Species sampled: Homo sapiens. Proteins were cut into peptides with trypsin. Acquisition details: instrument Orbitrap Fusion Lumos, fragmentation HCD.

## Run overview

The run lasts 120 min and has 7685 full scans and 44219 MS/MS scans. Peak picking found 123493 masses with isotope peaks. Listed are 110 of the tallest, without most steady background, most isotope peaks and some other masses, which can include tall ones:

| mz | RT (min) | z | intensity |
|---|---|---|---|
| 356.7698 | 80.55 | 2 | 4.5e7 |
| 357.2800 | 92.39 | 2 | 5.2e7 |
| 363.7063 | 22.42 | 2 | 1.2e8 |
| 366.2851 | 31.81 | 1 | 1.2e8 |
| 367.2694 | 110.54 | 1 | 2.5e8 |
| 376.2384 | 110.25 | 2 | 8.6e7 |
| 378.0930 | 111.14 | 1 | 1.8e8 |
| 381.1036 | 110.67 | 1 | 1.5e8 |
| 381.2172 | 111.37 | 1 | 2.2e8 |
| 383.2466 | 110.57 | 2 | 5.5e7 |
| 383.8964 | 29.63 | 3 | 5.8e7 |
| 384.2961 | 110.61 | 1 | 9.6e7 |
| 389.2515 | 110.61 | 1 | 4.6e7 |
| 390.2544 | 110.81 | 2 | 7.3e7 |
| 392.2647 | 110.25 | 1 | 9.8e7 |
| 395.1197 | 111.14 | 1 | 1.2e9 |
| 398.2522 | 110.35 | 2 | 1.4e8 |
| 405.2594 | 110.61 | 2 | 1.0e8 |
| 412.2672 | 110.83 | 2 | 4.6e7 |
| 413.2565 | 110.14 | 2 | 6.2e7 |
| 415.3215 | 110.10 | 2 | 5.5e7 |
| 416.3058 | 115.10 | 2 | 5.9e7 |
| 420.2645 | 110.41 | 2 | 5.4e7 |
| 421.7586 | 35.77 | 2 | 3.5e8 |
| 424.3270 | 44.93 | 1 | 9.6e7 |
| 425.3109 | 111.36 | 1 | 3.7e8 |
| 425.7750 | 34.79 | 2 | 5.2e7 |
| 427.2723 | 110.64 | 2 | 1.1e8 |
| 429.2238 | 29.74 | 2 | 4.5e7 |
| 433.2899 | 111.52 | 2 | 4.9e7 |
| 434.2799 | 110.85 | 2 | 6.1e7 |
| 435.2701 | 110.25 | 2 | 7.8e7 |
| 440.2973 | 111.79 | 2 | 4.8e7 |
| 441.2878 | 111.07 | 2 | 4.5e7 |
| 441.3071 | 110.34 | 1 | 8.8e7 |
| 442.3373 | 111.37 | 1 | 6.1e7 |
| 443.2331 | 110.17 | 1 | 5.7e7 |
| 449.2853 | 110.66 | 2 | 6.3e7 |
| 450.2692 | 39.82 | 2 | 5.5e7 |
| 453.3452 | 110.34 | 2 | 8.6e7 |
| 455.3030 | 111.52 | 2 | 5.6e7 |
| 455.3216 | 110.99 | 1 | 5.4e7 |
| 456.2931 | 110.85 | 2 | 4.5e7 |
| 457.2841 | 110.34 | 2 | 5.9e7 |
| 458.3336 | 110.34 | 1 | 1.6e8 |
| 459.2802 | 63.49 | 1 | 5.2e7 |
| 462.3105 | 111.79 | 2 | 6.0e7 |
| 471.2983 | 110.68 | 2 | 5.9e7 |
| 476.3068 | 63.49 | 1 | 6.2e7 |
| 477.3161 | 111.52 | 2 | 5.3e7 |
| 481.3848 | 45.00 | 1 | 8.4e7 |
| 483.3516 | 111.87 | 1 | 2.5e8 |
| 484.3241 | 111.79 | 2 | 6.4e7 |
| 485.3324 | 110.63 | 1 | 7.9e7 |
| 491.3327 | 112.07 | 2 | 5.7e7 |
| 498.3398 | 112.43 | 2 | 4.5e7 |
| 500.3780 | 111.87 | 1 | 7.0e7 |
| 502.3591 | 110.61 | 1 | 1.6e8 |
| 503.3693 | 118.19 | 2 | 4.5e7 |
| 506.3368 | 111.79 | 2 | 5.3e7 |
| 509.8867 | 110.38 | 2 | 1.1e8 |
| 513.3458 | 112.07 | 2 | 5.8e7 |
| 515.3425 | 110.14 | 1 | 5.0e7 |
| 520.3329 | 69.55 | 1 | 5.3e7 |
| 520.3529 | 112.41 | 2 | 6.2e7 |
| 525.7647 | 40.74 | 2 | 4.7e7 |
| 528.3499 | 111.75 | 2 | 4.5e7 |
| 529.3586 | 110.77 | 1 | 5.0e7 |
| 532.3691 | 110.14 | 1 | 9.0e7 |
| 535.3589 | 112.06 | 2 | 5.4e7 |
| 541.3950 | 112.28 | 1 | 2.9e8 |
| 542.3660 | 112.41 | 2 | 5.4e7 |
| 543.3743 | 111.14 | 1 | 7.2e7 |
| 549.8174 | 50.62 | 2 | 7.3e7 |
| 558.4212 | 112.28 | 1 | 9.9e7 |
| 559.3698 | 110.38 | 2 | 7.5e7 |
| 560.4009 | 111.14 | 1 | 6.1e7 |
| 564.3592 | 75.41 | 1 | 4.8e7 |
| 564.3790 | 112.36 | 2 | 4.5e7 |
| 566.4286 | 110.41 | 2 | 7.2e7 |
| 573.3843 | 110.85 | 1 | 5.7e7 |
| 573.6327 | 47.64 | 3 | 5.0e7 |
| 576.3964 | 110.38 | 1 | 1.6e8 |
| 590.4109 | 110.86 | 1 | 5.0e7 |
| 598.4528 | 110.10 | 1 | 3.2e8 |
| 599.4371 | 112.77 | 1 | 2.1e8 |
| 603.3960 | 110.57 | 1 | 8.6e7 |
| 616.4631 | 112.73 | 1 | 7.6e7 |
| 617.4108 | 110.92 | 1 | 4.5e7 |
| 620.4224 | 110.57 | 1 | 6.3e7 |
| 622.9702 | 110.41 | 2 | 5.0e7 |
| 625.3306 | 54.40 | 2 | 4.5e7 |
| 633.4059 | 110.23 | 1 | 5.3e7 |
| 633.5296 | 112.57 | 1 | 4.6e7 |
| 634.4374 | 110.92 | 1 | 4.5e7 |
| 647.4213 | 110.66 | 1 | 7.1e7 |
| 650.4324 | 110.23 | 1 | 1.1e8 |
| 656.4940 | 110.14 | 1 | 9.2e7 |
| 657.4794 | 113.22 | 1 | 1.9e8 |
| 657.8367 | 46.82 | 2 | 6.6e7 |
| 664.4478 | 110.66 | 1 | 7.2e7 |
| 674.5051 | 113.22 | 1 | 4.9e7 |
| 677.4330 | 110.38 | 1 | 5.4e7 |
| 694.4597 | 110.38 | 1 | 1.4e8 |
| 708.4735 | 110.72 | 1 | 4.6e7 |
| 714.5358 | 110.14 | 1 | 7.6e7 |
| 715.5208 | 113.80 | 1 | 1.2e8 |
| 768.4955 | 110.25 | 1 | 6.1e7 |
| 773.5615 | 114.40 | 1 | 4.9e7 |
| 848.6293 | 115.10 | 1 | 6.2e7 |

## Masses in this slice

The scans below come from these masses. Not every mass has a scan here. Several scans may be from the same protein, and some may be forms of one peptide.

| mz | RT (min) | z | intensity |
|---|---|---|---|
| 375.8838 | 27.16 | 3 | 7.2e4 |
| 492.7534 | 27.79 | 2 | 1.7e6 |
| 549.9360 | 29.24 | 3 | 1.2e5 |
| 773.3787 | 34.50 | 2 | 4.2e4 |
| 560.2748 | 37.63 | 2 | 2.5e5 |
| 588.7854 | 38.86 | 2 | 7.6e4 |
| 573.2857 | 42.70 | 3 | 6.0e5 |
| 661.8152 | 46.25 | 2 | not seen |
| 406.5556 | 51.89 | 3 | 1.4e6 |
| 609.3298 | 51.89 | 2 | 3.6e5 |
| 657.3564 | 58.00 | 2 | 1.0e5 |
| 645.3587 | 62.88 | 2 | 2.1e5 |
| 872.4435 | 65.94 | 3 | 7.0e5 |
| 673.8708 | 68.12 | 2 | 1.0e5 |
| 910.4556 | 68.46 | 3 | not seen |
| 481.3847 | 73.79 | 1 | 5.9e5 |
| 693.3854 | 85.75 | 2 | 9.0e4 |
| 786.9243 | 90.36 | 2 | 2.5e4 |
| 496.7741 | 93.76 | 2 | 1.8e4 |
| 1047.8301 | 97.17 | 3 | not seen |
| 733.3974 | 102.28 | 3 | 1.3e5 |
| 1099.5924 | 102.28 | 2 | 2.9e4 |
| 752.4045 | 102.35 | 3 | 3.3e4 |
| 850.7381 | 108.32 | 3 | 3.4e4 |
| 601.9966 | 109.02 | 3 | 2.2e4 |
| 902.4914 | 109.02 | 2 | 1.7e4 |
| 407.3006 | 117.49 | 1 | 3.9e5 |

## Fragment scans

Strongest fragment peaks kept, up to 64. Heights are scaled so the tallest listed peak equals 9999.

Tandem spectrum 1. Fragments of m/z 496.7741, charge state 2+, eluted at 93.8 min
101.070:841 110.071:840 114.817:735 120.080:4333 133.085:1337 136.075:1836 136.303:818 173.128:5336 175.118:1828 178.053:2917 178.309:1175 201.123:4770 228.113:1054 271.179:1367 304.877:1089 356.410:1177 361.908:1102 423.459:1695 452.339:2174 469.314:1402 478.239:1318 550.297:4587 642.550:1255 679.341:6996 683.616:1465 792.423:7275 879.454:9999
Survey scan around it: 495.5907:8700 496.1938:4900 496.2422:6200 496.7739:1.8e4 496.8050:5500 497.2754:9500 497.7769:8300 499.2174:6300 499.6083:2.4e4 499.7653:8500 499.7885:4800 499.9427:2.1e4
Peak annotations:
175.118  y1 +R
550.297  y4 +DLF
679.341  y5 +E
792.423  y6 +L
879.454  y7 +S
201.123  b2 +LS
173.128  a2
120.080  imm. F
Top hit: LSLEDLFR, 0.99
Protein: Inactive dipeptidyl peptidase 10 (DPP10, Q8N608)

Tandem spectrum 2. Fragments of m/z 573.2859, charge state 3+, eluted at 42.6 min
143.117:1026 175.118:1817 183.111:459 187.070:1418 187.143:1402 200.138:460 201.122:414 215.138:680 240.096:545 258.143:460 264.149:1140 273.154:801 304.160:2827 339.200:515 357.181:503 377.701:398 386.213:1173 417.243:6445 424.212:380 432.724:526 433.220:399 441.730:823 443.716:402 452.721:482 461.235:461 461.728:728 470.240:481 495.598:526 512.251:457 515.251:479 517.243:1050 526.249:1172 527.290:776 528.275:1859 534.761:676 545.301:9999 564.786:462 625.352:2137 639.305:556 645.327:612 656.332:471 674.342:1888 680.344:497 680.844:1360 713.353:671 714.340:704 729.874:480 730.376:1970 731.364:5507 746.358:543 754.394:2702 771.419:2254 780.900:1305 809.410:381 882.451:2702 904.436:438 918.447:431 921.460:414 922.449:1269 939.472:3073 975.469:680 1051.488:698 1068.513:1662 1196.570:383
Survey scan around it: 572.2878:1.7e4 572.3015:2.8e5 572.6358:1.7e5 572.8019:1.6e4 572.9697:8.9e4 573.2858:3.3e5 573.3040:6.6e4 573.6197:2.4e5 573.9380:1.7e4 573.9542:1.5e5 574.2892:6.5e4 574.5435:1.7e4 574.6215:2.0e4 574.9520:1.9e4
Peak annotations:
175.118  y1 +R
304.160  y2 +E
417.243  y3 +L
545.301  y4 +Q
273.154  y4++
674.342  y5 +E
731.364  y6 +G
215.138  b2 +TL
730.376  b6
527.290  y4-H2O
528.275  y4-NH3
264.149  y4-H2O++
656.332  y5-H2O
713.353  y6-H2O
714.340  y6-NH3
357.181  y6-H2O++
187.143  a2
187.070  internal GE
Top hit: TLVMLD(+57.02)EQGEQLER, 0.25; TLVM(+57.02)LDEQGEQLER, 0.15; (+57.02)-TLVMLDEQGEQLER, 0.15
These differ only in where the modification sits.
Protein: Synaptosomal-associated protein 25 (SNAP25, P60880), if the peptide is right

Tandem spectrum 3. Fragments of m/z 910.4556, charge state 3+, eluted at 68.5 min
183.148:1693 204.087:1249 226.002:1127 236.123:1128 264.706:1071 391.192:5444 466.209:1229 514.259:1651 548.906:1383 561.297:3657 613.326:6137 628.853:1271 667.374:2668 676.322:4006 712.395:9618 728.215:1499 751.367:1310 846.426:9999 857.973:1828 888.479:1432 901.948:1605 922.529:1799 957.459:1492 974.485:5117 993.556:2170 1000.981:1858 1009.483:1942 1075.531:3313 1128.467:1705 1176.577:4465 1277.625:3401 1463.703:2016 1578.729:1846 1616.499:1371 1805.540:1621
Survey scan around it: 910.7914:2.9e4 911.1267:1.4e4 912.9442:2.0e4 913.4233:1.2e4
Peak annotations:
391.192  y3 +SER
561.297  y5 +GL
676.322  y6 +D
846.426  y8 +GL
974.485  y9 +Q
1075.531  y10 +T
1176.577  y11 +T
1277.625  y12 +T
1463.703  y14 +GE
1578.729  y15 +D
1009.483  y20++
514.259  b4
613.326  b5 +V
712.395  b6 +V
922.529  b8 +PL
993.556  b9 +A
957.459  y9-NH3
1000.981  y20-NH3++
Top hit: VDK(+114.03)GVVPLAGTDGETTTQGLDGLSER, 0.85
Protein: Fructose-bisphosphate aldolase C (ALDOC, P09972)

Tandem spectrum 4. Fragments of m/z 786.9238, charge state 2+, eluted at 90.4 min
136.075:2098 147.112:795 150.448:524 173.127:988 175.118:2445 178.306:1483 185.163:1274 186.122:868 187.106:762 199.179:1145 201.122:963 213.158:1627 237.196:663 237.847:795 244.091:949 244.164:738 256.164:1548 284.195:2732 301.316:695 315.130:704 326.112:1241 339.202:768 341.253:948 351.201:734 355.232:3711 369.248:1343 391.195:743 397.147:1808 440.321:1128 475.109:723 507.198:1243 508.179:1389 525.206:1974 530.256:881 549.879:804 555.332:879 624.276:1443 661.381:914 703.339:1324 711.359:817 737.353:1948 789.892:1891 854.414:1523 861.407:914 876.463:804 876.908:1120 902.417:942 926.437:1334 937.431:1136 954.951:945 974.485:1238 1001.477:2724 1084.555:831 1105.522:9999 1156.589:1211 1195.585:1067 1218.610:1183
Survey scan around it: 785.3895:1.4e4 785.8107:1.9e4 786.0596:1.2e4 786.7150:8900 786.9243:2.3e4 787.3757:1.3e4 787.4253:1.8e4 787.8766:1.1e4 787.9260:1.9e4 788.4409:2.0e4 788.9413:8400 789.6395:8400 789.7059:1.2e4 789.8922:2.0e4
Peak annotations:
175.118  y1 +R
326.112  y2 +C(+47.98)
397.147  y3 +A
525.206  y4 +Q
624.276  y5 +V
737.353  y6 +L
937.431  y8 +AE
1105.522  y10 +PA
1218.610  y11 +L
213.158  b2 +VL
284.195  b3 +A
355.232  b4 +A
507.198  y4-H2O
508.179  y4-NH3
185.163  a2
256.164  internal LAA
369.248  internal LAAL
Top hit: VLAALPAAELVQAC(+47.98)R, 0.90
Protein: F-box only protein 2 (FBXO2, Q9UK22)

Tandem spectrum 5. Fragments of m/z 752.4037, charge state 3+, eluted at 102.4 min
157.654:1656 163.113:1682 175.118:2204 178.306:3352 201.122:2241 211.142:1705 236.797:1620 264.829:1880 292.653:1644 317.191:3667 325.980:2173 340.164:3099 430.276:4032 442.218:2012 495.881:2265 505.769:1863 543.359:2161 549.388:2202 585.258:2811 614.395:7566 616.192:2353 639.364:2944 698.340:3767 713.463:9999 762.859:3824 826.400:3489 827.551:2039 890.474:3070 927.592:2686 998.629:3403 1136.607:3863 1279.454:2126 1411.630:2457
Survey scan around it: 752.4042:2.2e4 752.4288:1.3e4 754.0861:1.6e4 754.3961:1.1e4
Peak annotations:
175.118  y1 +R
317.191  y3 +AA
430.276  y4 +L
543.359  y5 +L
614.395  y6 +A
713.463  y7 +V
927.592  y9 +TL
998.629  y10 +A
585.258  b7
698.340  b8 +I
826.400  b9 +Q
1411.630  b16-H2O
Top hit: (+57.02)-AGEGGGVIQGSASEATLVALLAAR, 0.30
Protein: Aromatic-L-amino-acid decarboxylase (DDC, P20711), if the peptide is right

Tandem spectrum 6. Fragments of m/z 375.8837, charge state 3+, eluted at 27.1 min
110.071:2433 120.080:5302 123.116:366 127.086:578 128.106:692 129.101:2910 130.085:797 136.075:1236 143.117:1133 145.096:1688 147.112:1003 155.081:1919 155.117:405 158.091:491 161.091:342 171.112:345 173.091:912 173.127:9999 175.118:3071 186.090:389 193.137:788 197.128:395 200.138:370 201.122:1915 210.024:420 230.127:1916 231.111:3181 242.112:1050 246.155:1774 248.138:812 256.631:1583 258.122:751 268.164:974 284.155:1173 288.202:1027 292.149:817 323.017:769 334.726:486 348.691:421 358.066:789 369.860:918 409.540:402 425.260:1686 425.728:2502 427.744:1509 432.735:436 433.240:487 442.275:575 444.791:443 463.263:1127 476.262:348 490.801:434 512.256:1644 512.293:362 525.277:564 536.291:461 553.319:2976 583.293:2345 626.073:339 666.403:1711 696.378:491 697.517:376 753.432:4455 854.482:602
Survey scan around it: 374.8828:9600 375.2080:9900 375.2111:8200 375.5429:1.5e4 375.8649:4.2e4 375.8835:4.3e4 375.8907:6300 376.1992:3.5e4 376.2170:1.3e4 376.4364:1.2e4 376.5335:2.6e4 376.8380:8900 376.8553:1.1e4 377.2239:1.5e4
Peak annotations:
175.118  y1 +R
288.202  y2 +L
425.260  y3 +H
553.319  y4 +Q
666.403  y5 +L
753.432  y6 +S
854.482  y7 +T
427.744  y7++
463.263  y8++ +A
201.122  b2 +TV
476.262  b9++
158.091  y1-NH3
536.291  y4-NH3
173.127  a2
110.071  imm. H
Top hit: TVATSLQHLR, 0.99
Protein: 1-acyl-sn-glycerol-3-phosphate acyltransferase delta (AGPAT4, Q9NRZ5)

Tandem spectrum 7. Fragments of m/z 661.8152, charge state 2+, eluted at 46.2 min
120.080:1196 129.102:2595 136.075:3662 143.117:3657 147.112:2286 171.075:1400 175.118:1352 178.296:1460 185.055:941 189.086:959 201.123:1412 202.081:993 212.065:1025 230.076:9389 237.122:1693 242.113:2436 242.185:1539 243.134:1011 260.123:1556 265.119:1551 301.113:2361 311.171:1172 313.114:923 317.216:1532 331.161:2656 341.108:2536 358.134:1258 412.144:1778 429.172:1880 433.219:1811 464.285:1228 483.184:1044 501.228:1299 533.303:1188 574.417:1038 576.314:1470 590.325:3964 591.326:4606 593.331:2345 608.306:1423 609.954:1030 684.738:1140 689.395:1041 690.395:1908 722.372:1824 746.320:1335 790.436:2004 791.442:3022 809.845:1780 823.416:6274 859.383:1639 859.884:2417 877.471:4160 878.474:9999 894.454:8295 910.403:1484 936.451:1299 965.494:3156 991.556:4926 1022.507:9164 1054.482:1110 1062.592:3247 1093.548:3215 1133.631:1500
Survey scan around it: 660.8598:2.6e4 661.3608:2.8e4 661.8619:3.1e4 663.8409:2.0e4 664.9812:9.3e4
Peak annotations: -
Top hit: not identified

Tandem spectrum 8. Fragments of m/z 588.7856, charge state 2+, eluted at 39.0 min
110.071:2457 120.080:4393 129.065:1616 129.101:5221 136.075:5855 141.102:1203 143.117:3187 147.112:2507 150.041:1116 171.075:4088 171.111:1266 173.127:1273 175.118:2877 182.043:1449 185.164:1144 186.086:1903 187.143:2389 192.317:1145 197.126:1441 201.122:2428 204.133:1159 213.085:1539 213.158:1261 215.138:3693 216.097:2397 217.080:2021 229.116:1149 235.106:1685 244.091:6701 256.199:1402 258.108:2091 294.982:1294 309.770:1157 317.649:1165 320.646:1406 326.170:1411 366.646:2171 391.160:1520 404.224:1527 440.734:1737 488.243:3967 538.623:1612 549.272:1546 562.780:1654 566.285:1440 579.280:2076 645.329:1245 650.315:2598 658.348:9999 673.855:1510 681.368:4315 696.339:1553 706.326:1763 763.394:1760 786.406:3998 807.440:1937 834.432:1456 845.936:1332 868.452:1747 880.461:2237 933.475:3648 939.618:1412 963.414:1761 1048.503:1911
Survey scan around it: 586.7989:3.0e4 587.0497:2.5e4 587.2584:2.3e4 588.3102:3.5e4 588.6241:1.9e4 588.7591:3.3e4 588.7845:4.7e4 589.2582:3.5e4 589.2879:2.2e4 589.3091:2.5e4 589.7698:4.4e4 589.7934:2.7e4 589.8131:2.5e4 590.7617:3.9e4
Peak annotations:
175.118  y1 +R
488.243  y4 +SPE
658.348  y6 +GI
786.406  y7 +Q
933.475  y8 +F
1048.503  y9 +D
129.065  b1 +(+57.02)-A
244.091  b2 +D
391.160  b3 +F
216.097  a2
120.080  imm. F
Top hit: (+57.02)-ADFQGISPER, 0.85
Protein: Dolichyl-diphosphooligosaccharide--protein glycosyltransferase subunit DAD1 (DAD1, P61803)

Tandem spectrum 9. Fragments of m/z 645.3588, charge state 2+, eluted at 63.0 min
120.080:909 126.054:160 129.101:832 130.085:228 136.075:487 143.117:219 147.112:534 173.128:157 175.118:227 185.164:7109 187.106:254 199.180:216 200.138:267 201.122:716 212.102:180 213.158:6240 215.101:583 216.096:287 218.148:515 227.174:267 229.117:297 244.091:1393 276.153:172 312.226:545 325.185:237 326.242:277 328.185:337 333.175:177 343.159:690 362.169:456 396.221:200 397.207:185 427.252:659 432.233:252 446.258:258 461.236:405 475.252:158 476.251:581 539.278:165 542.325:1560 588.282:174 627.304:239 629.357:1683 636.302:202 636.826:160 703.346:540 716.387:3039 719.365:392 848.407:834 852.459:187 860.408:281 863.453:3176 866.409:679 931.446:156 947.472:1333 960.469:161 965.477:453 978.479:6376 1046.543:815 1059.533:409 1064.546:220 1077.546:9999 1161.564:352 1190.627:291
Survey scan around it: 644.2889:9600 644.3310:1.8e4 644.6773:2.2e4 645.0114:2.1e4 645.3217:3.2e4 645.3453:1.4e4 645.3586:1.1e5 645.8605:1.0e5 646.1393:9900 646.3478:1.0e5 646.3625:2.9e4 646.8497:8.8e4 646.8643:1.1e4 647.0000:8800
Peak annotations:
147.112  y1 +K
218.148  y2 +A
542.325  y5 +PNI
629.357  y6 +S
716.387  y7 +S
863.453  y8 +F
432.233  y8++
978.479  y9 +D
1077.546  y10 +V
539.278  y10++
1190.627  y11 +I
213.158  b2 +VI
312.226  b3 +V
427.252  b4 +D
129.101  y1-H2O
130.085  y1-NH3
200.138  y2-H2O
201.122  y2-NH3
960.469  y9-H2O
1059.533  y10-H2O
185.164  a2
187.106  internal VD-CO
212.102  internal PN
215.101  internal VD
325.185  internal PNI
328.185  internal IVD
362.169  internal VDF
396.221  internal PNIA
475.252  internal IVDF
120.080  imm. F
Top hit: VIVDFSSPNIAK, 0.99
Protein: Arginine--tRNA ligase, cytoplasmic (RARS1, P54136)

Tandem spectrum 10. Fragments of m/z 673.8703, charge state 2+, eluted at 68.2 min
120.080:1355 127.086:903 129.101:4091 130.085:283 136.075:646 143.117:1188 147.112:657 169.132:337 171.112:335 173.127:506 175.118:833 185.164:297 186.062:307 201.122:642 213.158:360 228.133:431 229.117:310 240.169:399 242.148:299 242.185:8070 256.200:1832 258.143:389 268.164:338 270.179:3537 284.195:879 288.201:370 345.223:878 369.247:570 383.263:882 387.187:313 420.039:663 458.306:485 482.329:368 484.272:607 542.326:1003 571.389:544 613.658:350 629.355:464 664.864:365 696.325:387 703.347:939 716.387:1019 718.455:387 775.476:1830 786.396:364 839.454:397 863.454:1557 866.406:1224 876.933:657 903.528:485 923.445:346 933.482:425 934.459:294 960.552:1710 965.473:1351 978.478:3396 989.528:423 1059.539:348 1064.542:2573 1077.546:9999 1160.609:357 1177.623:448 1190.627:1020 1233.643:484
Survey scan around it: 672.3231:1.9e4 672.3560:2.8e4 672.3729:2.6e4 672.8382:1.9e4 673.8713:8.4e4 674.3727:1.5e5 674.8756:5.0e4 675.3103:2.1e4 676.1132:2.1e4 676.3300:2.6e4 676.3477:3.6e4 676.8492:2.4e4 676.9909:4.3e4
Compared with scan 9, the neutral mass is about 57.02 Da heavier. Shared peaks include scan 9's y1, y5, y6, y7, y8, y9, y10 and y11. Shifted by that mass: scan 9's b2 to 270.179, b3 to 369.247, b4 to 484.272.
Peak annotations:
147.112  y1 +K
542.326  y5
629.355  y6 +S
716.387  y7 +S
863.454  y8 +F
978.478  y9 +D
1077.546  y10 +V
1190.627  y11 +I
270.179  b2 +(+57.02)-VI
369.247  b3 +V
484.272  b4 +D
130.085  y1-NH3
201.122  y2-NH3
1059.539  y10-H2O
129.101  a1
242.185  a2
664.864  p-H2O++
185.164  internal IV-CO
213.158  internal IV
228.133  internal NI
120.080  imm. F
Top hit: (+57.02)-VIVDFSSPNIAK, 0.75
Protein: Arginine--tRNA ligase, cytoplasmic (RARS1, P54136), if the peptide is right

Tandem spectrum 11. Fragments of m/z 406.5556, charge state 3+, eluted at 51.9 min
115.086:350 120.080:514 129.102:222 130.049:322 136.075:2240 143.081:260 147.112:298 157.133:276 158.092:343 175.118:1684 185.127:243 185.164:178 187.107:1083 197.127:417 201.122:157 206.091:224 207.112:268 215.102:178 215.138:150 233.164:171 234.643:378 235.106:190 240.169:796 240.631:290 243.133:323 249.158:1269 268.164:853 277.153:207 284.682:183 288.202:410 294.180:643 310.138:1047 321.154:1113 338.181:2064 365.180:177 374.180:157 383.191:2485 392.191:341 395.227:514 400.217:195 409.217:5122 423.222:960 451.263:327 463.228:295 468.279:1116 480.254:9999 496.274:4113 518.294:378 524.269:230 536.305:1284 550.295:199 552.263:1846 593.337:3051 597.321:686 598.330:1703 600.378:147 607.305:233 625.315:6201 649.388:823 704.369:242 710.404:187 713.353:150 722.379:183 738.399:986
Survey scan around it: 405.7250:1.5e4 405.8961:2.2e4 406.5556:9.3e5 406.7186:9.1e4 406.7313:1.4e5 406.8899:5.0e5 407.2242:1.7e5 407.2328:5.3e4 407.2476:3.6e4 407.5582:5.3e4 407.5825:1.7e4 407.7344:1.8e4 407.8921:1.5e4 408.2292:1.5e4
Peak annotations:
175.118  y1 +R
338.181  y2 +Y
185.127  b2 +LA
409.217  b4 +HS
158.092  y1-NH3
321.154  y2-NH3
392.191  y3-NH3
157.133  a2
120.080  imm. F
136.075  imm. Y
Top hit: LAHSFRPAYR, 0.85
Protein: Sterol regulatory element-binding protein 2 (SREBF2, Q12772)

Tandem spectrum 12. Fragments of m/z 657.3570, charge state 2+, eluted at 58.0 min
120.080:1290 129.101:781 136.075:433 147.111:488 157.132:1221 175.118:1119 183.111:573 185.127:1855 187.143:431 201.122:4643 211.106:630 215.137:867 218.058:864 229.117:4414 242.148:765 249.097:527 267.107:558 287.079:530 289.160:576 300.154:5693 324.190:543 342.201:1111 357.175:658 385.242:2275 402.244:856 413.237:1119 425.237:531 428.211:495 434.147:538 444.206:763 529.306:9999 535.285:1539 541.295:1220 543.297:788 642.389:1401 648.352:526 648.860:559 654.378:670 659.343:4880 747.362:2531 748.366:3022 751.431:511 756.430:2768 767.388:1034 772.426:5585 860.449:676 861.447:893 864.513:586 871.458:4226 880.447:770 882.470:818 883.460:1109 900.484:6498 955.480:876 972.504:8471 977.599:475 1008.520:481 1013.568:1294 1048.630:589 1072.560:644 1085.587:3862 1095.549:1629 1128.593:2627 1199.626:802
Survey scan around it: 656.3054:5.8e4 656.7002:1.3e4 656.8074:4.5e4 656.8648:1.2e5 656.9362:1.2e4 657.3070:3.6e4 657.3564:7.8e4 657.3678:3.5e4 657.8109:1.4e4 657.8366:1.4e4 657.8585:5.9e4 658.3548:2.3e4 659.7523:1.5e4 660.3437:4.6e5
Peak annotations:
175.118  y1 +R
529.306  y5
642.389  y6 +L
756.430  y7 +N
871.458  y8 +D
972.504  y9 +T
1085.587  y10 +I
543.297  y10++
229.117  b2 +EV
342.201  b3 +I
955.480  y9-NH3
211.106  b2-H2O
324.190  b3-H2O
425.237  b4-H2O
767.388  b7-H2O
201.122  a2
648.352  p-H2O++
187.143  internal IT-CO
215.137  internal IT
444.206  internal ITDN
648.860  p-H2O++ isotope
Top hit: EVITDNLPGSIR, 0.99
Protein: Vesicular inhibitory amino acid transporter (SLC32A1, Q9H598)
Likely co-fragmented peptide: LADIQIEQLNR (2+), giving b2 185.127, y2 289.160, b3 300.154, y3 402.244, b4 413.237, b5 541.295, b6 654.378, y5 659.343, y6 772.426, y7 900.484, y8 1013.568, y9 1128.593, y10 1199.626

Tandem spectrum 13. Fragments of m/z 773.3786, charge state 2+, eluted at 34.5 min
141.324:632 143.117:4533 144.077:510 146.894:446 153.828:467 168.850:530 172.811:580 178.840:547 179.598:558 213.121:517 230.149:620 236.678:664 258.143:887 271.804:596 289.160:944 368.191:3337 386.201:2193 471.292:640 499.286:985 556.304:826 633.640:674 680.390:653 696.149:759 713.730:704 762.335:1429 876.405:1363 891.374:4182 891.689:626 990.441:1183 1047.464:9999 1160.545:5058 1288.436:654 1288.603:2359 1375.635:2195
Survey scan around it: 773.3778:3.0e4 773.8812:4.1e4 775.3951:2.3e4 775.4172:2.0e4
Peak annotations:
289.160  y2 +NR
762.335  y6
891.374  y7 +E
990.441  y8 +V
1047.464  y9 +G
1160.545  y10 +I
1288.603  y11 +Q
1375.635  y12 +S
258.143  b2 +(+57.02)-LS
386.201  b3 +Q
499.286  b4 +I
556.304  b5 +G
368.191  b3-H2O
143.117  a1
230.149  a2
471.292  a4
Top hit: (+57.02)-LSQIGVENTEENR, 0.85
Protein: Fructose-bisphosphate aldolase C (ALDOC, P09972)

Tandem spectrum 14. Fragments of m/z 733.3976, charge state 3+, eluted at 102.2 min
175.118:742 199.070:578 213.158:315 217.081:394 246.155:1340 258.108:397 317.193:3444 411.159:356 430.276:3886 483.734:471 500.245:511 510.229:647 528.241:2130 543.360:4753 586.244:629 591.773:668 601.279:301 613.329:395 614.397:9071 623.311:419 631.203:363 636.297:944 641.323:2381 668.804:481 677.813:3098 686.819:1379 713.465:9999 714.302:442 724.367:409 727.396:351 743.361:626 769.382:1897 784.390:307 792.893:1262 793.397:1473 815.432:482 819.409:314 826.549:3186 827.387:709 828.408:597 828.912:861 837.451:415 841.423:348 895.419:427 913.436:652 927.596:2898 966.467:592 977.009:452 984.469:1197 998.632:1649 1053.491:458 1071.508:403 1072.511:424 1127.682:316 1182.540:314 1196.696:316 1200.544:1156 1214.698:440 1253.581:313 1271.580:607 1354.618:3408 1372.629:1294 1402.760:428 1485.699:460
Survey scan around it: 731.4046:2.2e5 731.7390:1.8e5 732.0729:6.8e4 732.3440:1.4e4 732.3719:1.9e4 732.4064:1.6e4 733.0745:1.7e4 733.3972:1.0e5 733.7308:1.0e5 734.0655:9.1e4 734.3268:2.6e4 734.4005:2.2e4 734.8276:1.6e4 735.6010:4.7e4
Peak annotations:
175.118  y1 +R
246.155  y2 +A
317.193  y3 +A
430.276  y4 +L
543.360  y5 +L
614.397  y6 +A
713.465  y7 +V
826.549  y8 +L
927.596  y9 +T
998.632  y10 +A
1127.682  y11 +E
1214.698  y12 +S
258.108  b3 +AGE
528.241  b7
641.323  b8 +I
769.382  b9 +Q
913.436  b11 +GS
984.469  b12 +A
1071.508  b13 +S
1200.544  b14 +E
1271.580  b15 +A
1372.629  b16 +T
1196.696  y12-H2O
411.159  b6-H2O
510.229  b7-H2O
623.311  b8-H2O
895.419  b11-H2O
966.467  b12-H2O
1053.491  b13-H2O
1182.540  b14-H2O
1253.581  b15-H2O
1354.618  b16-H2O
500.245  a7
613.329  a8
727.396  p-H2O+++
199.070  internal SE-H2O
213.158  internal VI
217.081  internal SE
1072.511  b13 isotope
Top hit: AGEGGGVIQGSASEATLVALLAAR, 0.99
Protein: Aromatic-L-amino-acid decarboxylase (DDC, P20711)

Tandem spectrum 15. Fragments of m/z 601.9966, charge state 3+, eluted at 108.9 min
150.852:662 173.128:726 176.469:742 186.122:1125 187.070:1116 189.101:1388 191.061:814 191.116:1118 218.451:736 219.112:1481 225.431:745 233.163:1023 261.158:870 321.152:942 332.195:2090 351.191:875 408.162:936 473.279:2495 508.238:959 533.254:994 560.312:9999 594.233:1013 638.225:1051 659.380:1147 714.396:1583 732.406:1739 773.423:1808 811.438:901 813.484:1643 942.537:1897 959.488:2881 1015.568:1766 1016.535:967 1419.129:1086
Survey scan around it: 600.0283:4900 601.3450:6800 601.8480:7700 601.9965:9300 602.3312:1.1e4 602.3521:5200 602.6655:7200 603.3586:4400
Peak annotations:
473.279  y4
560.312  y5 +S
659.380  y6 +V
773.423  y7 +N
959.488  y9 +GE
219.112  b2 +FA
332.195  b3 +L
732.406  b6 +ITW
714.396  b6-H2O
191.116  a2
187.070  internal GE
Top hit: FALITWIGENVSGLQR, 0.99
Protein: Coactosin-like protein (COTL1, Q14019)

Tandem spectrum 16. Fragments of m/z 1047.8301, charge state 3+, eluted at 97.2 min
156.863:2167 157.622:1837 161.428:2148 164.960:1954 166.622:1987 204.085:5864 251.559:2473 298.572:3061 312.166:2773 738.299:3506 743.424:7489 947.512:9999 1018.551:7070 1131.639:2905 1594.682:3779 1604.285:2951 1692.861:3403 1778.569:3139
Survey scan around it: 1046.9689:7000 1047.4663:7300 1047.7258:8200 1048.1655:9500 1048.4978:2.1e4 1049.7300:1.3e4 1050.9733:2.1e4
Peak annotations:
743.424  y7
947.512  y9 +GF
1018.551  y10 +A
1131.639  y11 +L
738.299  b8
1594.682  b16
Top hit: NAPPGGDEPLAETESESEAELAGFSPVVDVK, 0.60
Protein: Reticulophagy regulator 2 (RETREG2, Q8NC44), if the peptide is right

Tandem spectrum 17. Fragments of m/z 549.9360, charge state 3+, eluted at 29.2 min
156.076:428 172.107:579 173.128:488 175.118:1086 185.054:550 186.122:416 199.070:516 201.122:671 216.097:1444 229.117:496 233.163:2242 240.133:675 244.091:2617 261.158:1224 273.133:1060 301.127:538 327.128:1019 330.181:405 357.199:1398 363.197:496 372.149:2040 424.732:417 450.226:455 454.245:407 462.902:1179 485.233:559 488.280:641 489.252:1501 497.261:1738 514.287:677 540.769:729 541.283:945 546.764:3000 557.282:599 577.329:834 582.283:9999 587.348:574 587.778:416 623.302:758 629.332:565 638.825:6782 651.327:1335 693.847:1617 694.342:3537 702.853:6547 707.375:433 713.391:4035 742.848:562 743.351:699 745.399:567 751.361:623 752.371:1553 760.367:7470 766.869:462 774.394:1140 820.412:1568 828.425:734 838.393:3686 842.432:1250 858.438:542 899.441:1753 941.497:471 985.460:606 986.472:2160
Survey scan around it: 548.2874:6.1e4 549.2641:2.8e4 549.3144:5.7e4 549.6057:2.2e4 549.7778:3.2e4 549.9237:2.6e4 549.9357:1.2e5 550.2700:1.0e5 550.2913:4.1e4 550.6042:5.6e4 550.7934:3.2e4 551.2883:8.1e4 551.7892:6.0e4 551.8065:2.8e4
Peak annotations:
175.118  y1 +R
424.732  y7++
489.252  y8++ +E
546.764  y9++ +D
582.283  y10++ +A
638.825  y11++ +L
702.853  y12++ +Q
760.367  y13++ +D
244.091  b2 +(+57.02)-AD
372.149  b3 +Q
485.233  b4 +L
693.847  y12-H2O++
694.342  y12-NH3++
751.361  y13-H2O++
216.097  a2
173.128  internal SL-CO
201.122  internal SL
Top hit: (+57.02)-ADQLADESLESTRR, 0.85
Protein: Synaptosomal-associated protein 25 (SNAP25, P60880)

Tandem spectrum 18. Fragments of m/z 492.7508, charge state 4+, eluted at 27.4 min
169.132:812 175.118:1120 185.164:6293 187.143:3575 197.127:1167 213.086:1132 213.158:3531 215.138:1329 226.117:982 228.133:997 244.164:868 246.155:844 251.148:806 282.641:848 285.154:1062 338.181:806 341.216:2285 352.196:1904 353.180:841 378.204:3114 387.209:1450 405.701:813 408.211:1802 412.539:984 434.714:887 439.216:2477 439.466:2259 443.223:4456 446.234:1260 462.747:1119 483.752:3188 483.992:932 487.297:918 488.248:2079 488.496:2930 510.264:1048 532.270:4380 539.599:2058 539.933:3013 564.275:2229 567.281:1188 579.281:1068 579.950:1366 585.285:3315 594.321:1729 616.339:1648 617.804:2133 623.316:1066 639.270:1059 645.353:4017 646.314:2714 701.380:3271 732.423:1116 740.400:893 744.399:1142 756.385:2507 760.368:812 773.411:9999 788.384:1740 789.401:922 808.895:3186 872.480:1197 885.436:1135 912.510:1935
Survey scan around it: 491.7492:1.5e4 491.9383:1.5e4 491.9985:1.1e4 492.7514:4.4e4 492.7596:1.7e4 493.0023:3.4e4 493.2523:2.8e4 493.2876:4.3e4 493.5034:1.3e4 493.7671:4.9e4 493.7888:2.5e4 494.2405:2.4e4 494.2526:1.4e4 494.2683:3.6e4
Peak annotations:
567.281  y8++
617.804  y9++ +T
646.314  y10++ +G
760.368  y12++ +DL
808.895  y13++ +P
539.599  y13+++
585.285  y14+++ +H
439.216  y14++++
215.138  b2 +TL
352.196  b3 +H
564.275  b5 +PD
282.641  b5++
197.127  b2-H2O
187.143  a2
488.248  p-H2O++++
488.496  p-NH3++++
443.223  internal K(+57.02)EQ
439.466  y14++++ isotope
539.933  y13+++ isotope
Top hit: TLHPDLGTDKDK(+57.02)EQWK, 0.10; TLHPDLGTDK(+57.02)DKEQWK, 0.10; TLHPDLGTD(+57.02)KDKEQWK, 0.05; TLHPDLGTDKD(+57.02)KEQWK, 0.05
These differ only in where the modification sits.
Protein: L-lactate dehydrogenase A chain (LDHA, P00338), if the peptide is right

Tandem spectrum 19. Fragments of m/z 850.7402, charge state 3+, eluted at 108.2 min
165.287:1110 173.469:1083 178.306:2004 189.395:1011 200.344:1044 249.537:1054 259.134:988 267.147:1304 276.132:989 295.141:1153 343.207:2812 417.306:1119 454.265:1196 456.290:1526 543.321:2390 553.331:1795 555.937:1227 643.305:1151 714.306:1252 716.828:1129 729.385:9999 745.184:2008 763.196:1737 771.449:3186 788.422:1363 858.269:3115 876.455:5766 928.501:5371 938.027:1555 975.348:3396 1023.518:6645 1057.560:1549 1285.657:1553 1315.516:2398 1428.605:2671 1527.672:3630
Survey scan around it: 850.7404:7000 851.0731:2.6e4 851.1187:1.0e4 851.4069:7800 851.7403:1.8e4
Peak annotations:
343.207  y3 +PAR
456.290  y4 +L
543.321  y5 +S
729.385  y7 +GE
876.455  y8 +F
1023.518  y9 +F
788.422  y14++
763.196  b6
975.348  b8 +LV
1315.516  b11 +KPD
1428.605  b12 +I
1527.672  b13 +V
745.184  b6-H2O
858.269  b7-H2O
267.147  internal FF-CO
295.141  internal FF
454.265  internal KPDI
Top hit: C(+57.02)EDC(+57.02)Q(-17.03)SLVKPDIVFFGESLPAR, 0.70
Protein: NAD-dependent protein deacetylase sirtuin-2 (SIRT2, Q8IXJ6), if the peptide is right

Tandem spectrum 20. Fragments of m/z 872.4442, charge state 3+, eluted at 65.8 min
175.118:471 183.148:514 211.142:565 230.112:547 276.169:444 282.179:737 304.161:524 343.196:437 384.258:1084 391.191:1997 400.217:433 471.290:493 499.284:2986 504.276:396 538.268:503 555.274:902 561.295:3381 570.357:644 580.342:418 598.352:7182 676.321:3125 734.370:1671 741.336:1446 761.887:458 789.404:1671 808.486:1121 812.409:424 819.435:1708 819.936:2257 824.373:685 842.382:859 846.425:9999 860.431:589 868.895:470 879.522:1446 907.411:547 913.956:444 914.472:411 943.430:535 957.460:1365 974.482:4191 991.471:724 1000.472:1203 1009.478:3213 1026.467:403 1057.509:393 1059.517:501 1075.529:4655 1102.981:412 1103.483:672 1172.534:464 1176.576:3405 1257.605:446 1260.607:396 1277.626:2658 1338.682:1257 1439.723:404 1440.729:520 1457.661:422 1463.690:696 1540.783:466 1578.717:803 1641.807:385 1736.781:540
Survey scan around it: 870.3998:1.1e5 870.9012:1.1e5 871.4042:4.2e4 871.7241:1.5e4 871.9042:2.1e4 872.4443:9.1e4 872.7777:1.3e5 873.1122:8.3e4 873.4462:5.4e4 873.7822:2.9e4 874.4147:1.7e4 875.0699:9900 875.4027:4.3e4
Against scan 3, this peptide measures about 114.03 Da lighter. The peaks in common include that scan's y8, y9, y10, y11, y12, y14, y15 and y20++. Shifted by that mass: scan 3's b4 to 400.217, b5 to 499.284, b6 to 598.352, b8 to 808.486, b9 to 879.522.
Peak annotations:
175.118  y1 +R
304.161  y2 +E
391.191  y3 +S
504.276  y4 +L
561.295  y5 +G
676.321  y6 +D
789.404  y7 +L
846.425  y8 +G
974.482  y9 +Q
1075.529  y10 +T
538.268  y10++
1176.576  y11 +T
1277.626  y12 +T
1463.690  y14 +GE
1578.717  y15 +D
1736.781  y17 +GT
868.895  y17++
1009.478  y20++ +PLA
343.196  b3 +VDK
400.217  b4 +G
499.284  b5 +V
598.352  b6 +V
808.486  b8 +PL
879.522  b9 +A
1338.682  b14
1439.723  b15 +T
1540.783  b16 +T
1641.807  b17 +T
913.956  b19++ +QG
957.460  y9-NH3
1260.607  y12-NH3
1000.472  y20-H2O++
580.342  b6-H2O
761.887  b16-H2O++
812.409  b17-H2O++
471.290  a5
570.357  a6
183.148  internal PL-CO
211.142  internal PL
230.112  internal TQ
282.179  internal PLA
384.258  internal KGVV
555.274  internal PLAGTD
1440.729  b15 isotope
Top hit: VDKGVVPLAGTDGETTTQGLDGLSER, 0.99
Protein: Fructose-bisphosphate aldolase C (ALDOC, P09972)

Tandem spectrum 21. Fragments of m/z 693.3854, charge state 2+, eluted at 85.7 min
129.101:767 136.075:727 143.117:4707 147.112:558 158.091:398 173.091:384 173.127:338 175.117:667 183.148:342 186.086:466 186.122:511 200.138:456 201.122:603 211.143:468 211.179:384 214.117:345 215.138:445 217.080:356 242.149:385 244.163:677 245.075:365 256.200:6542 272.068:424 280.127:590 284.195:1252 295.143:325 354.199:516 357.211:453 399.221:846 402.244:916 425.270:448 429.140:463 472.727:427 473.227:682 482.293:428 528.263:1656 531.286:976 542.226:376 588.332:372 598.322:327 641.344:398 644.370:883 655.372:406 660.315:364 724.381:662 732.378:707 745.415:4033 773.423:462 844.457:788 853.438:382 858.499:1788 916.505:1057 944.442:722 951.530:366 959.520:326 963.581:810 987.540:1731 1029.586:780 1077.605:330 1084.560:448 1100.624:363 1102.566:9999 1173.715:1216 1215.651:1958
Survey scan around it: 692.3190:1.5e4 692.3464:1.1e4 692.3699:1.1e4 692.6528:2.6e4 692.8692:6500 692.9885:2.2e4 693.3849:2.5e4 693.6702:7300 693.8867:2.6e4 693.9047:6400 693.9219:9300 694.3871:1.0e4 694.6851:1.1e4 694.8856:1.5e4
Peak annotations:
175.117  y1 +R
402.244  y4 +GVA
531.286  y5 +E
644.370  y6 +L
745.415  y7 +T
858.499  y8 +L
987.540  y9 +E
1102.566  y10 +D
1215.651  y11 +L
284.195  b2 +(+57.02)-LL
399.221  b3 +D
528.263  b4 +E
641.344  b5 +L
158.091  y1-NH3
1084.560  y10-H2O
724.381  b6-H2O
143.117  a1
256.200  a2
215.138  internal LT
217.080  internal DE-CO
245.075  internal DE
Top hit: (+57.02)-LLDELTLEGVAR, 0.75
Protein: NAD-dependent protein deacetylase sirtuin-2 (SIRT2, Q8IXJ6), if the peptide is right

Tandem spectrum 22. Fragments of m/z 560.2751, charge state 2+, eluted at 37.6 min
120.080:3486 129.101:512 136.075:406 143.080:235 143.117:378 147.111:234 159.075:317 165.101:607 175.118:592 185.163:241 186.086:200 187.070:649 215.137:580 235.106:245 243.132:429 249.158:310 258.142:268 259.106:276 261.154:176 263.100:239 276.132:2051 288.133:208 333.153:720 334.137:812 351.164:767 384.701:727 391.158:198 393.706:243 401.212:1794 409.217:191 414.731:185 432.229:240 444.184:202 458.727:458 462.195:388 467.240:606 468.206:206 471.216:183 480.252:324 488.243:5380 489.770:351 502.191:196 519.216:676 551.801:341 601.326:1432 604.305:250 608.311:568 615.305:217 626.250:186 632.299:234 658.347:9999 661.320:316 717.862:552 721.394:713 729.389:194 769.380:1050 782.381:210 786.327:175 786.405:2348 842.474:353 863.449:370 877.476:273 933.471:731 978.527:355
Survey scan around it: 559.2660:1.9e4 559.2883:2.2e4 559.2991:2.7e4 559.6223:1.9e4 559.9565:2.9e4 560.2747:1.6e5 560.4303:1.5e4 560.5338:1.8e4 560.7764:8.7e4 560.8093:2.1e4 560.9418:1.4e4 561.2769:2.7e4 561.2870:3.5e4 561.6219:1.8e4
Compared with scan 8, the neutral mass is about 57.02 Da lighter. Recurring here: scan 8's y1, y4, y6, y7 and y8. Moved by the same mass: scan 8's b2 to 187.070, b3 to 334.137.
Peak annotations:
175.118  y1 +R
401.212  y3 +PE
488.243  y4 +S
601.326  y5 +I
658.347  y6 +G
786.405  y7 +Q
393.706  y7++
933.471  y8 +F
467.240  y8++
187.070  b2 +AD
334.137  b3 +F
462.195  b4 +Q
519.216  b5 +G
632.299  b6 +I
471.216  y4-NH3
769.380  y7-NH3
384.701  y7-H2O++
458.727  y8-NH3++
444.184  b4-H2O
502.191  b5-NH3
159.075  a2
604.305  a6
186.086  internal QG
235.106  internal DF-CO
258.142  internal GIS
263.100  internal DF
276.132  internal FQ
333.153  internal FQG
391.158  internal DFQ
120.080  imm. F
Top hit: ADFQGISPER, 0.99
Protein: Dolichyl-diphosphooligosaccharide--protein glycosyltransferase subunit DAD1 (DAD1, P61803)

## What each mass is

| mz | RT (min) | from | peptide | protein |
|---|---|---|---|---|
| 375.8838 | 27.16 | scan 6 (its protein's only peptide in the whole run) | TVATSLQHLR | AGPAT4 (rests on one peptide) |
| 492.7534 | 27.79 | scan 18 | TLHPDLGTDKDK(+57.02)EQWK (only a guess) | LDHA, if the peptide is right |
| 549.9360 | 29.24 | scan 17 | (+57.02)-ADQLADESLESTRR | SNAP25 |
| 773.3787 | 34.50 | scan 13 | (+57.02)-LSQIGVENTEENR | ALDOC |
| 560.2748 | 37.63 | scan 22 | ADFQGISPER | DAD1 |
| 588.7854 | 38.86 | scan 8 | (+57.02)-ADFQGISPER | DAD1 |
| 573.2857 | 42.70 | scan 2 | TLVMLD(+57.02)EQGEQLER (only a guess) | SNAP25, if the peptide is right |
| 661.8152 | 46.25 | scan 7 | unassigned | - |
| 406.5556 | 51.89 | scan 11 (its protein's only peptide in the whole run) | LAHSFRPAYR | SREBF2 (rests on one peptide) |
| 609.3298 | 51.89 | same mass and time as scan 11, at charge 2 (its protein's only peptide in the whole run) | LAHSFRPAYR | SREBF2 (rests on one peptide) |
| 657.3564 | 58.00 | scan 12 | EVITDNLPGSIR | SLC32A1 |
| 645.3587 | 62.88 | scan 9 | VIVDFSSPNIAK | RARS1 |
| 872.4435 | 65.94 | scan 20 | VDKGVVPLAGTDGETTTQGLDGLSER | ALDOC |
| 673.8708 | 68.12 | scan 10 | (+57.02)-VIVDFSSPNIAK (uncertain) | RARS1, if the peptide is right |
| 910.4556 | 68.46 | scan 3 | VDK(+114.03)GVVPLAGTDGETTTQGLDGLSER | ALDOC |
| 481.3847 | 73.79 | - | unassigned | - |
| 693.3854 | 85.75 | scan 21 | (+57.02)-LLDELTLEGVAR (uncertain) | SIRT2, if the peptide is right |
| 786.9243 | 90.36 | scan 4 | VLAALPAAELVQAC(+47.98)R | FBXO2 |
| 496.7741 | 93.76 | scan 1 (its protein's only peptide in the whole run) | LSLEDLFR | DPP10 (rests on one peptide) |
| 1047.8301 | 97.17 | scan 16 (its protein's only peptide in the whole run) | NAPPGGDEPLAETESESEAELAGFSPVVDVK (uncertain) | RETREG2, if the peptide is right (rests on one peptide) |
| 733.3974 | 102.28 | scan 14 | AGEGGGVIQGSASEATLVALLAAR | DDC |
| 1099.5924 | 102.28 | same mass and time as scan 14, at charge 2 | AGEGGGVIQGSASEATLVALLAAR | DDC |
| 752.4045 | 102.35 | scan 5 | (+57.02)-AGEGGGVIQGSASEATLVALLAAR (only a guess) | DDC, if the peptide is right |
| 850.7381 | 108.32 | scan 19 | C(+57.02)EDC(+57.02)Q(-17.03)SLVKPDIVFFGESLPAR (uncertain) | SIRT2, if the peptide is right |
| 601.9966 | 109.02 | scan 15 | FALITWIGENVSGLQR | COTL1 |
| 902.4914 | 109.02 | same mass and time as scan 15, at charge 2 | FALITWIGENVSGLQR | COTL1 |
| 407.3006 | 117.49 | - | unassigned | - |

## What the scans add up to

- Scans 3, 13 and 20: 2 peptides of Fructose-bisphosphate aldolase C (ALDOC, P09972). These scans cover residues 44-56 and 109-134 of its 364 residues.